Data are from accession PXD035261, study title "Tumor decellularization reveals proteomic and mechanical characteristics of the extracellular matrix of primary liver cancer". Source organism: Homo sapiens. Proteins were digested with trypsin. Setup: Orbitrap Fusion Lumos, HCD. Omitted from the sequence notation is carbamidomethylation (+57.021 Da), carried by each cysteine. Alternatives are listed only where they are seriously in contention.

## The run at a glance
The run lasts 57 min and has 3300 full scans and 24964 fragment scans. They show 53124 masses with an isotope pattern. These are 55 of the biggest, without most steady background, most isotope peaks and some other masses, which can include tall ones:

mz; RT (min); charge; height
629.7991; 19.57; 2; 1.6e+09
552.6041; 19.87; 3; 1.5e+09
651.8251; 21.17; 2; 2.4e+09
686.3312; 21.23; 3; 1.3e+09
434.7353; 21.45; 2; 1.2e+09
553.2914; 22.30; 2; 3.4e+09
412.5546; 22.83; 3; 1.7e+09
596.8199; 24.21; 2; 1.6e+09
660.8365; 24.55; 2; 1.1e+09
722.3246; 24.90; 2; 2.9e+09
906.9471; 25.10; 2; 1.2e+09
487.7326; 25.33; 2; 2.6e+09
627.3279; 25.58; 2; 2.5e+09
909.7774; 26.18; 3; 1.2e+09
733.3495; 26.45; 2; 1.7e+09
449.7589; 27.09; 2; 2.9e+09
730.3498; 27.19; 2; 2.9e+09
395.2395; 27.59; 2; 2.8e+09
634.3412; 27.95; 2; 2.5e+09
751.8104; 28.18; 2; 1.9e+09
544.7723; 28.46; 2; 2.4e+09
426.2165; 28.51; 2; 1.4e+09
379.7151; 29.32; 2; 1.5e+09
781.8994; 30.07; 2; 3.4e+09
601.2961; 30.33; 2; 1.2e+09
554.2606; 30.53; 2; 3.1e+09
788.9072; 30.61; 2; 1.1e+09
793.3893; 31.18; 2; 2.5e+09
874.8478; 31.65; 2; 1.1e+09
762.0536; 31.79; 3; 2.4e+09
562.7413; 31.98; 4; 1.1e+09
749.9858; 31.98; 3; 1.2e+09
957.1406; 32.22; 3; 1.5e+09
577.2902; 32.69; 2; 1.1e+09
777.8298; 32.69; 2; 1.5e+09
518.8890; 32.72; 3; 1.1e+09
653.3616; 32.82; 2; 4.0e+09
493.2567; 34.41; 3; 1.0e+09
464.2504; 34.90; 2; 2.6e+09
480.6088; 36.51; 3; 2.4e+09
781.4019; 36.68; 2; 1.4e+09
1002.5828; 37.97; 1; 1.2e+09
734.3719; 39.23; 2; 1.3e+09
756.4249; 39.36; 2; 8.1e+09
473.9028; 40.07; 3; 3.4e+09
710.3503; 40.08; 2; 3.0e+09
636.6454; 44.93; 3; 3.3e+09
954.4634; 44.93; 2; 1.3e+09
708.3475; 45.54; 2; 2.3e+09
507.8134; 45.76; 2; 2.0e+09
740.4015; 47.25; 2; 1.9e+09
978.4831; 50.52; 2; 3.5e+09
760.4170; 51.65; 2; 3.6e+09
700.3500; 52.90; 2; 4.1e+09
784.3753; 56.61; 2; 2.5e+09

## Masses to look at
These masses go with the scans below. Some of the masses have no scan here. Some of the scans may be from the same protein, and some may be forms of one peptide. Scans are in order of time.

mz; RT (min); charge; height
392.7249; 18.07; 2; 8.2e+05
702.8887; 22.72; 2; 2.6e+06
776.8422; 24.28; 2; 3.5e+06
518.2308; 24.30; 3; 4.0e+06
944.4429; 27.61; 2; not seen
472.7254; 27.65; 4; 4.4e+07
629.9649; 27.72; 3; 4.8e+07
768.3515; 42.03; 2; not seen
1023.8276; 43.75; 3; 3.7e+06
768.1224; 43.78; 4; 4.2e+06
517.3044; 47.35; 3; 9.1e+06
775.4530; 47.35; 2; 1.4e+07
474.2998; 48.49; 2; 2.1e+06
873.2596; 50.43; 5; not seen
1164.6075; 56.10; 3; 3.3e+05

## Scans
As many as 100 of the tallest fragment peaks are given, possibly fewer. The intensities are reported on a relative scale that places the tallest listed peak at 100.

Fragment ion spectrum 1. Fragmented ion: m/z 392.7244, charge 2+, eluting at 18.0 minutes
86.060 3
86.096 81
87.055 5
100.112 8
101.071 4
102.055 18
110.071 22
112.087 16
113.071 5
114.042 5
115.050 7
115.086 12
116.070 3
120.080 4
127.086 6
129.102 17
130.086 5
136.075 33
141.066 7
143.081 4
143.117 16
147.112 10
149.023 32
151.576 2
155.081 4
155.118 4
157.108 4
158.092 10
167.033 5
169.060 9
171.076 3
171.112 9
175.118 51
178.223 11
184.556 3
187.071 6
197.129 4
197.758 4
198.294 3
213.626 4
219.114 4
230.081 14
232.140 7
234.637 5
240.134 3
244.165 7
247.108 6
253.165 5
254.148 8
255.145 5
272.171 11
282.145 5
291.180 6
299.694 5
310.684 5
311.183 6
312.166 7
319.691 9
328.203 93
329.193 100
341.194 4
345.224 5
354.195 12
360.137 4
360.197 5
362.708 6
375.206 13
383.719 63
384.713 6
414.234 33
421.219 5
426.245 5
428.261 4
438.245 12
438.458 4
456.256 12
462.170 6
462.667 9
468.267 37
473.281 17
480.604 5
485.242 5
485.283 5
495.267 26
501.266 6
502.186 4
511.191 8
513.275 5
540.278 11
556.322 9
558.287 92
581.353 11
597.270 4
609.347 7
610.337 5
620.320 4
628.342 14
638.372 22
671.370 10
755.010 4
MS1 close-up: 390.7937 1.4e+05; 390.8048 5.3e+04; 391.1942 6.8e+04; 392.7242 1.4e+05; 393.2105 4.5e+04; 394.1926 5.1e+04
Call: EGLRGPR
Match probability: 80%
Runners-up: TRAPSPR - 15%
The evidence is split between these peptides.
What each peak is under the best match: y1 (175.12) | y2 (272.17) | y3 (329.19) | y5++ (299.69) | y6++ (328.20) | b2 (187.07) | b4 (456.26) | b5 (513.28) | y1-H2O (157.11) | y1-NH3 (158.09) | y2-NH3 (255.15) | y3-H2O (311.18) | y3-NH3 (312.17) | y4-NH3 (468.27) | y4-NH3++ (234.64) | y5-NH3 (581.35) | y5-NH3++ (291.18) | y6-NH3 (638.37) | y6-NH3++ (319.69) | b2-H2O (169.06) | b3-H2O (282.15) | b4-H2O (438.25) | b5-H2O (495.27) | a1 (102.06) | a4 (428.26) | a5 (485.28) | precursor-H2O++ (383.72) | int(GP-CO) (127.09) | int(GL-CO) (143.12) | int(GP) (155.08) | int(GL) (171.11) | imm L/I (86.10) | imm R-NH3 (112.09)

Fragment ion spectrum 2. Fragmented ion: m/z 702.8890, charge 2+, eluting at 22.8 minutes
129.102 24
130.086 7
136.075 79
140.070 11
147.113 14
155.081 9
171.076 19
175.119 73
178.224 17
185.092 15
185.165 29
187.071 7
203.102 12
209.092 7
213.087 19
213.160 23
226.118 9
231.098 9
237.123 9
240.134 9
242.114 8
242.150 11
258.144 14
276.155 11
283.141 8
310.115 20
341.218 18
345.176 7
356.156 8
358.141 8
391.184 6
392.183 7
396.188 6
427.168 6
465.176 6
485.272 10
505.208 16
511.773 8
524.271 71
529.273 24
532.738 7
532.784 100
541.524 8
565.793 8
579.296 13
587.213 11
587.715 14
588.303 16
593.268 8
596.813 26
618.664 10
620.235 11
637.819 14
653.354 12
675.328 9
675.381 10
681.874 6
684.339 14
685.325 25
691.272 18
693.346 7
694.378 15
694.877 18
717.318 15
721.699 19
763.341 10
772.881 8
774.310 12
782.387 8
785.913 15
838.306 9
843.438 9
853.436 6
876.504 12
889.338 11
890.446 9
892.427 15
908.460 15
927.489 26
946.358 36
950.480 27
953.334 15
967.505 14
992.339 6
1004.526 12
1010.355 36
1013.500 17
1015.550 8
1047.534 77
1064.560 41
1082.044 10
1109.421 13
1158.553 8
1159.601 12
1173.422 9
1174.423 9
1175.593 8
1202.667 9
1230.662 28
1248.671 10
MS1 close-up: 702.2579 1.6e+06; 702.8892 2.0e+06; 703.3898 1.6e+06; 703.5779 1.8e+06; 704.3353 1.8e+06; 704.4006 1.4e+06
Call: VLQPPANRPQER
Match probability: 99%
From: Transforming growth factor-beta-induced protein ig-h3 (TGFBI, Q15582)
What each peak is: y1 (175.12) | y4 (529.27) | y8 (967.51) | y9 (1064.56) | y9++ (532.78) | y10++ (596.81) | y11++ (653.35) | b2 (213.16) | b3 (341.22) | b8 (876.50) | b11 (1230.66) | y6-NH3 (782.39) | y8-NH3 (950.48) | y9-NH3 (1047.53) | y9-NH3++ (524.27) | y10-NH3 (1175.59) | y10-NH3++ (588.30) | a2 (185.17) | a11 (1202.67) | precursor-NH3++ (694.38) | int(PAN) (283.14) | precursor-NH3++ isotope (694.88)

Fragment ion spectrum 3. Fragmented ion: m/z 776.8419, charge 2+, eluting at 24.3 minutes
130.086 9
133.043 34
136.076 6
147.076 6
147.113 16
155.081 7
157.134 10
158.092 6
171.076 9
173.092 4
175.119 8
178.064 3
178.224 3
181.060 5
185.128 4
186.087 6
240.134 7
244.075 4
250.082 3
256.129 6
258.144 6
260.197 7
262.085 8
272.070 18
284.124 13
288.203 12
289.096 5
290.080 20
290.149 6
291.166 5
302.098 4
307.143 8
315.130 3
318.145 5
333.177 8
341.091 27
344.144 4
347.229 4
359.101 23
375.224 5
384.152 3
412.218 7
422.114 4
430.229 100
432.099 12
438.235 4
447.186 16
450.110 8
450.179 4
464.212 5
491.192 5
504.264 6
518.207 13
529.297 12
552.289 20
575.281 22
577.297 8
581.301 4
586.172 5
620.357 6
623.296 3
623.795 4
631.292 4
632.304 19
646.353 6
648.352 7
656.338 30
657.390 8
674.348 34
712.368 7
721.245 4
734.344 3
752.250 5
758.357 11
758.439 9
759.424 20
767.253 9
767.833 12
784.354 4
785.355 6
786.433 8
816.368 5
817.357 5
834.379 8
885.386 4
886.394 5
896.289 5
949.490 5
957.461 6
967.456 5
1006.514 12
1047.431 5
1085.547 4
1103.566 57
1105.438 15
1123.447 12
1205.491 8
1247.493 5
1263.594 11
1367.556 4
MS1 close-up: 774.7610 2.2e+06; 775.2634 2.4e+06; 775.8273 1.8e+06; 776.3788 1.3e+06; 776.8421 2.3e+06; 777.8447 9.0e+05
Call: ECCPGYEKVPGEK
Match probability: 99%
From: Transforming growth factor-beta-induced protein ig-h3 (TGFBI, Q15582)
What each peak is: y1 (147.11) | y3 (333.18) | y4 (430.23) | y5 (529.30) | y6 (657.39) | y7 (786.43) | y8 (949.49) | y9 (1006.51) | y10 (1103.57) | y10++ (552.29) | y11 (1263.59) | y11++ (632.30) | b2 (290.08) | b3 (450.11) | b6 (767.25) | b7 (896.29) | b9 (1123.45) | y1-NH3 (130.09) | y2-H2O (258.14) | y4-H2O (412.22) | y11-H2O++ (623.30) | y11-NH3++ (623.80) | b2-H2O (272.07) | b3-H2O (432.10) | b5-H2O (586.17) | b9-H2O (1105.44) | a2 (262.09) | a3 (422.11) | precursor-H2O++ (767.83) | int(PG) (155.08) | int(PGE) (284.12) | int(PGY) (318.15) | int(PGYE) (447.19) | int(PGYEK) (575.28) | int(PGYEKV) (674.35) | imm C(cam) (133.04) | imm Y (136.08)

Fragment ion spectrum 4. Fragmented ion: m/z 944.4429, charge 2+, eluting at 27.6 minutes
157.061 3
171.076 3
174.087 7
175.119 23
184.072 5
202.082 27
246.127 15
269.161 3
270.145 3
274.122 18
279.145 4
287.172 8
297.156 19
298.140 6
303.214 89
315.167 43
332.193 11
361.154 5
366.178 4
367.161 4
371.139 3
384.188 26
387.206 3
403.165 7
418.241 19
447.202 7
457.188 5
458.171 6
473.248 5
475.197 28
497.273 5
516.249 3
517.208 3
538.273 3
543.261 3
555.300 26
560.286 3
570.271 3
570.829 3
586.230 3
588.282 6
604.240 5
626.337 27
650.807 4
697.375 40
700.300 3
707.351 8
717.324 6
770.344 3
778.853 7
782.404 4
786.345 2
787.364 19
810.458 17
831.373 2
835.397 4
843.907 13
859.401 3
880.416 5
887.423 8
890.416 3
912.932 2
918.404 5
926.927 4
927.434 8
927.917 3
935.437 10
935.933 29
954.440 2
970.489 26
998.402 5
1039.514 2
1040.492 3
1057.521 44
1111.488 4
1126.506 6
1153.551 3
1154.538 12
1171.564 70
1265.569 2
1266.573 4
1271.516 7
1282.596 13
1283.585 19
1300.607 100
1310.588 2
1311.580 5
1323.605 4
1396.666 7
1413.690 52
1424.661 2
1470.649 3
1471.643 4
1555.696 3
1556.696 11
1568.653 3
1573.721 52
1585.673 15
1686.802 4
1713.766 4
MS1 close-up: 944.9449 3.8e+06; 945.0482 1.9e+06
Call: NSLCIENSCIAAHDKR
Match probability: 99%
From: Transforming growth factor-beta-induced protein ig-h3 (TGFBI, Q15582)
What each peak is: y1 (175.12) | y2 (303.21) | y3 (418.24) | y4 (555.30) | y5 (626.34) | y6 (697.38) | y7 (810.46) | y8 (970.49) | y9 (1057.52) | y10 (1171.56) | y11 (1300.61) | y11++ (650.81) | y12 (1413.69) | y12++ (707.35) | y13 (1573.72) | y13++ (787.36) | y14 (1686.80) | y14++ (843.91) | y15++ (887.42) | b2 (202.08) | b3 (315.17) | b4 (475.20) | b5 (588.28) | b6 (717.32) | b7 (831.37) | b8 (918.40) | b13 (1470.65) | b14 (1585.67) | b15 (1713.77) | y4-NH3 (538.27) | y9-H2O (1039.51) | y9-NH3 (1040.49) | y10-H2O (1153.55) | y10-NH3 (1154.54) | y11-H2O (1282.60) | y11-NH3 (1283.59) | y12-NH3 (1396.67) | y13-NH3 (1556.70) | y13-NH3++ (778.85) | y14-NH3++ (835.40) | b2-H2O (184.07) | b3-H2O (297.16) | b3-NH3 (298.14) | b4-H2O (457.19) | b4-NH3 (458.17) | b5-H2O (570.27) | b6-NH3 (700.30) | b14-NH3 (1568.65) | a2 (174.09) | a3 (287.17) | a4 (447.20) | a5 (560.29) | precursor-H2O++ (935.44) | precursor-NH3++ (935.93) | int(LC-CO) (246.13) | int(LC) (274.12) | int(SLC) (361.15) | int(LCI) (387.21) | int(CIE) (403.17) | int(LCIE) (516.25) | int(CIEN) (517.21) | b13 isotope (1471.64)

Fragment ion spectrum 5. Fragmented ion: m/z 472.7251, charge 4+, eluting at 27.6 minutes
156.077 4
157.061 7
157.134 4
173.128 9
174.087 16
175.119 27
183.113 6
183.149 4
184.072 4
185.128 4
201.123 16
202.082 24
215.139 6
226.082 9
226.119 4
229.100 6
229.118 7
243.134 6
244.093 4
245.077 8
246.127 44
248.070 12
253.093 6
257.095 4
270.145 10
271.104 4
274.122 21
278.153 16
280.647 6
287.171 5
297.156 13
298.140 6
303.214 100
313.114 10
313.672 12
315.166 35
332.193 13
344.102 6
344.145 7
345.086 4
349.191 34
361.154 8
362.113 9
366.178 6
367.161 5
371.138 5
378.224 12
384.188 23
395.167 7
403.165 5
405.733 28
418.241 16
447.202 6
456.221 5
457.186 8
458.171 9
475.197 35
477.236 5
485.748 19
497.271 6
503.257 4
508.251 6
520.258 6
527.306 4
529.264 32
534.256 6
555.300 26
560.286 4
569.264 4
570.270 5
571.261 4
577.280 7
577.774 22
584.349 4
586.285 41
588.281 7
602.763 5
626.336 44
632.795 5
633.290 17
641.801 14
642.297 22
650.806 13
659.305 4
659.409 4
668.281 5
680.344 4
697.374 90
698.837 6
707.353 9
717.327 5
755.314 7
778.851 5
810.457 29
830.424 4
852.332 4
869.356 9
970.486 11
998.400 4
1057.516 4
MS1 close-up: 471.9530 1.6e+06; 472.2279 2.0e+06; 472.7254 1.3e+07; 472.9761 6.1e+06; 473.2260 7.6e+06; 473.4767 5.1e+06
Same neutral mass as scan 4, in a different charge state and at about the same time. Shared peaks include scan 4's y4, y5, y6, y7, y8, y9, y11++ and y12++.
Call: NSLCIENSCIAAHDKR
Match probability: 99%
From: Transforming growth factor-beta-induced protein ig-h3 (TGFBI, Q15582)
What each peak is: y1 (175.12) | y2 (303.21) | y3 (418.24) | y4 (555.30) | y4++ (278.15) | y5 (626.34) | y5++ (313.67) | y6 (697.37) | y6++ (349.19) | y7 (810.46) | y7++ (405.73) | y8 (970.49) | y8++ (485.75) | y9 (1057.52) | y9++ (529.26) | y10++ (586.29) | y11++ (650.81) | y12++ (707.35) | b2 (202.08) | b3 (315.17) | b4 (475.20) | b5 (588.28) | b6 (717.33) | y6-NH3 (680.34) | y8-NH3++ (477.24) | y9-H2O++ (520.26) | y10-H2O++ (577.28) | y10-NH3++ (577.77) | y11-H2O++ (641.80) | y11-NH3++ (642.30) | y12-NH3++ (698.84) | y13-NH3++ (778.85) | b2-H2O (184.07) | b3-H2O (297.16) | b3-NH3 (298.14) | b4-H2O (457.19) | b4-NH3 (458.17) | b5-H2O (570.27) | a2 (174.09) | a3 (287.17) | a4 (447.20) | a5 (560.29) | int(IA-CO) (157.13) | int(SL-CO) (173.13) | int(SL-H2O) (183.11) | int(IA) (185.13) | int(SL) (201.12) | int(IE-CO) (215.14) | int(EN-H2O) (226.08) | int(IE) (243.13) | int(EN) (244.09) | int(LC-CO) (246.13) | int(SC) (248.07) | int(HD) (253.09) | int(LC) (274.12) | int(NSC-H2O) (344.10) | int(SLC) (361.15) | int(NSC) (362.11) | int(AAHD) (395.17) | int(CIE) (403.17)

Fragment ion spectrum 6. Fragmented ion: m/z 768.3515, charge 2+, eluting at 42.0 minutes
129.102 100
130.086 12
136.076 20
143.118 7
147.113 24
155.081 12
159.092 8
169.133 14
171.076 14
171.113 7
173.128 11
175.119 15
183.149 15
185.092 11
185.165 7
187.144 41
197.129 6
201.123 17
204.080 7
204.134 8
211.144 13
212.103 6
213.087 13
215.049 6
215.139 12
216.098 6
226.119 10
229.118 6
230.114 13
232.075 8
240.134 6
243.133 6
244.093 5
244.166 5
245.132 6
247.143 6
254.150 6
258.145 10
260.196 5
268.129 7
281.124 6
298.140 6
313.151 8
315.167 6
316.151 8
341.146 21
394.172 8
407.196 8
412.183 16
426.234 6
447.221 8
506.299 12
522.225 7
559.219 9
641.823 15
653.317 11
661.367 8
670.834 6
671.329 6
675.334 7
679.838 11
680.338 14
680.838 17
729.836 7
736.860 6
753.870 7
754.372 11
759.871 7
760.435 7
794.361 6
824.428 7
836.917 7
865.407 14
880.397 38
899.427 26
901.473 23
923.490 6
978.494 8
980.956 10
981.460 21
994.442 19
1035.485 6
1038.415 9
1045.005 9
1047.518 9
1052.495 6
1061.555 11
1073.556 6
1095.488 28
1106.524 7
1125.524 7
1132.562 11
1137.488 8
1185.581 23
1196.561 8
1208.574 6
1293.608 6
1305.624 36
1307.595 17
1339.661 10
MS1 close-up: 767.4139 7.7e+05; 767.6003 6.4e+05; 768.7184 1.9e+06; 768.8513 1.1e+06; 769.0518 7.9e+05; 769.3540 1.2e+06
Call: no confident match

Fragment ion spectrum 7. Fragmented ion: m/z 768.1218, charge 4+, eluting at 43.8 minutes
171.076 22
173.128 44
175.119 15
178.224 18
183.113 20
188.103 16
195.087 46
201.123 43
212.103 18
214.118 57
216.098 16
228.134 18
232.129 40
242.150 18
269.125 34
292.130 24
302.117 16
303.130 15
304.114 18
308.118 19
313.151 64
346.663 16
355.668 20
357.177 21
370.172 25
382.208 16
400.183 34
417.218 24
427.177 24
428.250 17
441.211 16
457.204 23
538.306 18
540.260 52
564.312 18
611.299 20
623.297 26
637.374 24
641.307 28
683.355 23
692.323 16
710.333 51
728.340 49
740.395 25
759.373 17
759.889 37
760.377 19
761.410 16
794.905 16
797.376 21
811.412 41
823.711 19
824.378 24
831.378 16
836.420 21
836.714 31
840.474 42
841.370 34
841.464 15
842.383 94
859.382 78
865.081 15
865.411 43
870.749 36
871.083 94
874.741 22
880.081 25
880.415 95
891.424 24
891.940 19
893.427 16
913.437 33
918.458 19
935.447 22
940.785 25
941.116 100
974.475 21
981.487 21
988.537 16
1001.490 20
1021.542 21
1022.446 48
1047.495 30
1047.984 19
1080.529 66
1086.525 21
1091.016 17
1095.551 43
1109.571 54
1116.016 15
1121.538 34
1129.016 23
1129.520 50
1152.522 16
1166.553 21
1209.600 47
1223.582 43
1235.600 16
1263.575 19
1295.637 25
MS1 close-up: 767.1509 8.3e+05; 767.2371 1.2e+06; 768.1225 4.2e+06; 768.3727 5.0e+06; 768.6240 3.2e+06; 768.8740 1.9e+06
Call: HGMTLTSMYQNSNIQIHHYPNGIVTVN
Match probability: 90%
From: Transforming growth factor-beta-induced protein ig-h3 (TGFBI, Q15582)
What each peak is: y2 (232.13) | y18+++ (683.36) | b2 (195.09) | b4 (427.18) | b5 (540.26) | b6 (641.31) | b7 (728.34) | b8 (859.38) | b9 (1022.45) | b18++ (1047.50) | b19++ (1129.02) | b22+++ (842.38) | b23+++ (880.08) | y2-H2O (214.12) | y10-H2O (1095.55) | b3-H2O (308.12) | b6-H2O (623.30) | b7-H2O (710.33) | b7-H2O++ (355.67) | b8-H2O (841.37) | int(PNG) (269.13) | int(PNGI) (382.21) | b19++ isotope (1129.52)

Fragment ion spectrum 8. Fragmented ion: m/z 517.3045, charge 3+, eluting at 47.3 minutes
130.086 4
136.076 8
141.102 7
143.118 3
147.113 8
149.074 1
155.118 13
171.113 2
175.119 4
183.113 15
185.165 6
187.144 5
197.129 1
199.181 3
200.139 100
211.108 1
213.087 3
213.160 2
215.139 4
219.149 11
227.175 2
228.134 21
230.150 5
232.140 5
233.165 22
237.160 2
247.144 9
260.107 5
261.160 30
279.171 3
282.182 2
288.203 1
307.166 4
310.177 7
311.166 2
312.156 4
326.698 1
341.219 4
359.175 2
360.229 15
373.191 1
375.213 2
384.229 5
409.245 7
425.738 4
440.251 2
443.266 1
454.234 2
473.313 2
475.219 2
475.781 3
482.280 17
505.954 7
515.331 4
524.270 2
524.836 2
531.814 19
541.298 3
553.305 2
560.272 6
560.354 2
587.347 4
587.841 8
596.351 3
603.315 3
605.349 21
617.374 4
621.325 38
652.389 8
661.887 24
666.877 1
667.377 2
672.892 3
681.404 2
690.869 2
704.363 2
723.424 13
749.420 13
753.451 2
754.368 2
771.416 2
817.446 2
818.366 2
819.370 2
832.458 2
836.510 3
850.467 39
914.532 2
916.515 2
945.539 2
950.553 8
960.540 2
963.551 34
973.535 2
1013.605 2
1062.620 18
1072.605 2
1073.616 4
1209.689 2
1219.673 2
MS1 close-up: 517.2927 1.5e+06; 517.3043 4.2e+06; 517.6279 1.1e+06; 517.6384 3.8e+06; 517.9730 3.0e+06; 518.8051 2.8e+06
Call: NILFVITKPDVYK
Match probability: 99%
From: Nascent polypeptide-associated complex subunit alpha (NACA, Q13765) (or a close relative)
What each peak is: y1 (147.11) | y2 (310.18) | y3 (409.25) | y4 (524.27) | y5 (621.33) | y5++ (311.17) | y6 (749.42) | y6++ (375.21) | y7 (850.47) | y7++ (425.74) | y8 (963.55) | y8++ (482.28) | y9 (1062.62) | y9++ (531.81) | y10 (1209.69) | y10++ (605.35) | y11++ (661.89) | b2 (228.13) | b3 (341.22) | y1-NH3 (130.09) | y5-H2O (603.32) | y7-H2O (832.46) | y8-H2O (945.54) | b2-NH3 (211.11) | a2 (200.14) | int(VI-CO) (185.17) | int(IT-CO) (187.14) | int(IT-H2O) (197.13) | int(IL-CO) (199.18) | int(PD) (213.09) | int(VI) (213.16) | int(IT) (215.14) | int(FV-CO) (219.15) | int(IL) (227.18) | int(TK) (230.15) | int(LF-CO) (233.17) | int(FV) (247.14) | int(LF) (261.16) | int(PDV) (312.16) | int(LFV) (360.23) | int(KPDV) (440.25) | int(ILFV) (473.31) | int(PDVY) (475.22) | imm Y (136.08)

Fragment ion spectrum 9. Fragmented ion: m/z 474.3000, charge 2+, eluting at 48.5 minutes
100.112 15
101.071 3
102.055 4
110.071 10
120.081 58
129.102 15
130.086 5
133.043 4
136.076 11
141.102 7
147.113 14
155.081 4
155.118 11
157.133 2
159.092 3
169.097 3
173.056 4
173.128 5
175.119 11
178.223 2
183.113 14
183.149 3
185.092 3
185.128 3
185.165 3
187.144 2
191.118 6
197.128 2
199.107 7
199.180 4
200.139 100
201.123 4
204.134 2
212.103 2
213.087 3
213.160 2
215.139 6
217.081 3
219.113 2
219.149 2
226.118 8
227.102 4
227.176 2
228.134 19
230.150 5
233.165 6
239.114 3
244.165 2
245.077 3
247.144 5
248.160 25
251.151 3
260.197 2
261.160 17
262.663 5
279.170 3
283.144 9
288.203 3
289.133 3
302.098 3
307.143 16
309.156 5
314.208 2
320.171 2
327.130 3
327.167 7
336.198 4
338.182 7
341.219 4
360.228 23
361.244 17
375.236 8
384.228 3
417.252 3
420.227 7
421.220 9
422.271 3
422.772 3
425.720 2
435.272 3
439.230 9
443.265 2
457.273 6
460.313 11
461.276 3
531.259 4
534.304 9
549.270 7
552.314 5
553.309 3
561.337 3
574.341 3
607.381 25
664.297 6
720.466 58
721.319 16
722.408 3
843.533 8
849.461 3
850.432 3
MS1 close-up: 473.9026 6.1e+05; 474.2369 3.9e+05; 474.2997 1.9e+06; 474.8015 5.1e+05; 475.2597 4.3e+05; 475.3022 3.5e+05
Compared with scan 8, this peptide measures about 602.31 Da lighter. The peaks in common include that scan's b2, b3 and y1. Shifted by that mass: scan 8's y7 to 248.16 (y2 here), y8 to 361.24 (y3 here), y9 to 460.31 (y4 here), y10 to 607.38 (y5 here).
Call: NILFVITK
Match probability: 99%
From: Nascent polypeptide-associated complex subunit alpha (NACA, Q13765) (or a close relative)
What each peak is: y1 (147.11) | y2 (248.16) | y3 (361.24) | y4 (460.31) | y5 (607.38) | y6 (720.47) | b2 (228.13) | b3 (341.22) | y1-H2O (129.10) | y1-NH3 (130.09) | y2-H2O (230.15) | a2 (200.14) | int(VI-CO) (185.17) | int(IT-CO) (187.14) | int(IT-H2O) (197.13) | int(IL-CO) (199.18) | int(VI) (213.16) | int(IT) (215.14) | int(FV-CO) (219.15) | int(IL) (227.18) | int(LF-CO) (233.17) | int(FV) (247.14) | int(LF) (261.16) | int(VIT) (314.21) | int(LFV) (360.23) | int(FVIT) (461.28) | imm F (120.08)
Likely interfering peptide: SLHTLFGDELCK (3+), giving b2 (201.12) | y2 (307.14) | b3 (338.18) | y3 (420.23) | b4 (439.23) | y4 (549.27) | b5 (552.31) | y5 (664.30) | y6 (721.32)

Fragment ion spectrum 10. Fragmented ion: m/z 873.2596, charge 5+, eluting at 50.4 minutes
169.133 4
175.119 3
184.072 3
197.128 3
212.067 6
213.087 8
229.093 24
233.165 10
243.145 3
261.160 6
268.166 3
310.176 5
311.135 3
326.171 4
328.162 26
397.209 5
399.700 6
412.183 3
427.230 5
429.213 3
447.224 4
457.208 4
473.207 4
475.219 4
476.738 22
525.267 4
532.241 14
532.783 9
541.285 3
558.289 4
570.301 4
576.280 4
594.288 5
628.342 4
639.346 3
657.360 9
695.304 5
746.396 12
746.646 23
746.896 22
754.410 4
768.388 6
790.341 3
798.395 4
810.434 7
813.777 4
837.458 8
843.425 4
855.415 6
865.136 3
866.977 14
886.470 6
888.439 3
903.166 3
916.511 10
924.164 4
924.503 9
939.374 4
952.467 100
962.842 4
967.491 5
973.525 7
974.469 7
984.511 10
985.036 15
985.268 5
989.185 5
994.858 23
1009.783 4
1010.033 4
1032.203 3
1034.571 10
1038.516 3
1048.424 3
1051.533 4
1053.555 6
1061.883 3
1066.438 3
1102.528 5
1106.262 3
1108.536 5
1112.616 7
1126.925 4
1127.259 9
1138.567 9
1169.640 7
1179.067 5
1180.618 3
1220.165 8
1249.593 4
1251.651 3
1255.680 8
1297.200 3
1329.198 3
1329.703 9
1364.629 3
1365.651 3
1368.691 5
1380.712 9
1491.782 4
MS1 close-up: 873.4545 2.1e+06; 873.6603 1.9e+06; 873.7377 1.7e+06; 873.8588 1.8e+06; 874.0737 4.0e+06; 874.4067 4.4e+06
Call: NNVVSVNKEPVAEPDIM[Oxidation]ATNGVVHVITNVLQPPANRPQER
Match probability: 99%
From: Transforming growth factor-beta-induced protein ig-h3 (TGFBI, Q15582)
What each peak is: y1 (175.12) | y9++ (532.78) | y14++ (810.43) | y15++ (866.98) | y16++ (916.51) | y17++ (985.04) | y18++ (1034.57) | y20++ (1112.62) | y21++ (1169.64) | y22++ (1220.17) | y22+++ (813.78) | y23++ (1255.68) | y23+++ (837.46) | y24++ (1329.20) | y24+++ (886.47) | y25+++ (924.16) | y27++ (1491.78) | y27+++ (994.86) | y31+++ (1126.93) | b2 (229.09) | b3 (328.16) | b4 (427.23) | b9 (984.51) | b10++ (541.29) | b13 (1380.71) | y24-CH4SO++ (1297.20) | b2-NH3 (212.07) | b3-NH3 (311.14) | int(PVA) (268.17) | int(EPV) (326.17) | int(EPVA) (397.21) | int(PDIM[Oxidation]) (473.21) | y25+++ isotope (924.50) | y31+++ isotope (1127.26) | y24++ isotope (1329.70)

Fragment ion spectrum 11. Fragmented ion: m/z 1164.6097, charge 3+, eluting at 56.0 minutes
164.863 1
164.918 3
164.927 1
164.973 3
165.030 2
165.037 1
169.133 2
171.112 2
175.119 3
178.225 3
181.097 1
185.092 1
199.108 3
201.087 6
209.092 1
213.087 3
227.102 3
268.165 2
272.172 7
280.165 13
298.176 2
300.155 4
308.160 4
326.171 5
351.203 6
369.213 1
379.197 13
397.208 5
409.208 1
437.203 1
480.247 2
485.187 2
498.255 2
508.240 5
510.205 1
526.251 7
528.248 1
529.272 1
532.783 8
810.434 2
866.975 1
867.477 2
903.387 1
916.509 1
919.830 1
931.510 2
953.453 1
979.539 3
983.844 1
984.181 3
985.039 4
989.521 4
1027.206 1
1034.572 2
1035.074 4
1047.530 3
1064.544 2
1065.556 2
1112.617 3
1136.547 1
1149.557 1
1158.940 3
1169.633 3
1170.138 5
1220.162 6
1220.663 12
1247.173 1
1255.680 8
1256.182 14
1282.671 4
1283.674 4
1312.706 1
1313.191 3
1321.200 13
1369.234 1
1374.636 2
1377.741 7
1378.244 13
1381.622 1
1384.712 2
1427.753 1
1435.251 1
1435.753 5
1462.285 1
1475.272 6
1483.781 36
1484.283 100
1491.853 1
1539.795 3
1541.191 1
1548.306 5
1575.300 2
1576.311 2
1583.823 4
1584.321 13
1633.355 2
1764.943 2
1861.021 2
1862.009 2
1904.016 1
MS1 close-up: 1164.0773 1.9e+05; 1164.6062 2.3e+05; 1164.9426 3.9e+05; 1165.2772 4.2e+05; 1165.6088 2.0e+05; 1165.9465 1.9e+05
Compared with scan 2, the neutral mass is about 2087.04 Da heavier. The peaks in common include that scan's y1, y4 and y9++.
Call: EPVAEPDIMATNGVVHVITNVLQPPANRPQER
Match probability: 99%
From: Transforming growth factor-beta-induced protein ig-h3 (TGFBI, Q15582)
What each peak is: y1 (175.12) | y4 (529.27) | y9++ (532.78) | y14++ (810.43) | y15++ (866.98) | y16++ (916.51) | y17++ (985.04) | y18++ (1034.57) | y20++ (1112.62) | y21++ (1169.63) | y22++ (1220.16) | y23++ (1255.68) | y24++ (1321.20) | y25++ (1377.74) | y26++ (1435.25) | y27++ (1483.78) | y28++ (1548.31) | y29++ (1583.82) | y30++ (1633.36) | b2 (227.10) | b3 (326.17) | b4 (397.21) | b5 (526.25) | y9-NH3 (1047.53) | y23-NH3++ (1247.17) | y25-NH3++ (1369.23) | y27-NH3++ (1475.27) | y28-NH3++ (1539.80) | y29-NH3++ (1575.30) | b2-H2O (209.09) | b3-H2O (308.16) | b4-H2O (379.20) | b5-H2O (508.24) | a2 (199.11) | a3 (298.18) | a4 (369.21) | a5 (498.26) | precursor-NH3+++ (1158.94) | int(PVA) (268.17) | int(VAE) (300.16) | int(PDIMA) (528.25) | y15++ isotope (867.48) | y18++ isotope (1035.07) | y21++ isotope (1170.14) | y22++ isotope (1220.66) | y23++ isotope (1256.18) | y25++ isotope (1378.24) | y27++ isotope (1484.28) | y29++ isotope (1584.32)

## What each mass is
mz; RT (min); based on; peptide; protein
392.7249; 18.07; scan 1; EGLRGPR (uncertain); -
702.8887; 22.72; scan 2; VLQPPANRPQER; TGFBI
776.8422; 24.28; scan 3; ECCPGYEKVPGEK; TGFBI
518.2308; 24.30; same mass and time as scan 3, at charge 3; ECCPGYEKVPGEK; TGFBI
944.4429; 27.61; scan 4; NSLCIENSCIAAHDKR; TGFBI
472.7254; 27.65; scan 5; NSLCIENSCIAAHDKR; TGFBI
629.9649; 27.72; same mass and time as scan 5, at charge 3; NSLCIENSCIAAHDKR; TGFBI
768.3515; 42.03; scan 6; no label; -
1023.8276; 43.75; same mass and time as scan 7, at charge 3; HGMTLTSMYQNSNIQIHHYPNGIVTVN; TGFBI
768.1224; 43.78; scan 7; HGMTLTSMYQNSNIQIHHYPNGIVTVN; TGFBI
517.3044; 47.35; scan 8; NILFVITKPDVYK; NACA (or a close relative)
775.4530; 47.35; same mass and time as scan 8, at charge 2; NILFVITKPDVYK; NACA (or a close relative)
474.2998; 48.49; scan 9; NILFVITK; NACA (or a close relative)
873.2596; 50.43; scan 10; NNVVSVNKEPVAEPDIM[Oxidation]ATNGVVHVITNVLQPPANRPQER; TGFBI
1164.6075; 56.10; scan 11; EPVAEPDIMATNGVVHVITNVLQPPANRPQER; TGFBI

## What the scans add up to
- Scans 2, 3, 4, 5, 7, 10 and 11: 6 peptides of Transforming growth factor-beta-induced protein ig-h3 (TGFBI, Q15582). These scans cover residues 83-95, 187-213, 470-485 and 603-642 of its 683 residues.
- Scans 8 and 9: 2 peptides of Nascent polypeptide-associated complex subunit alpha (NACA, Q13765). These scans cover residues 101-113 of its 215 residues. Each could also come from a close relative.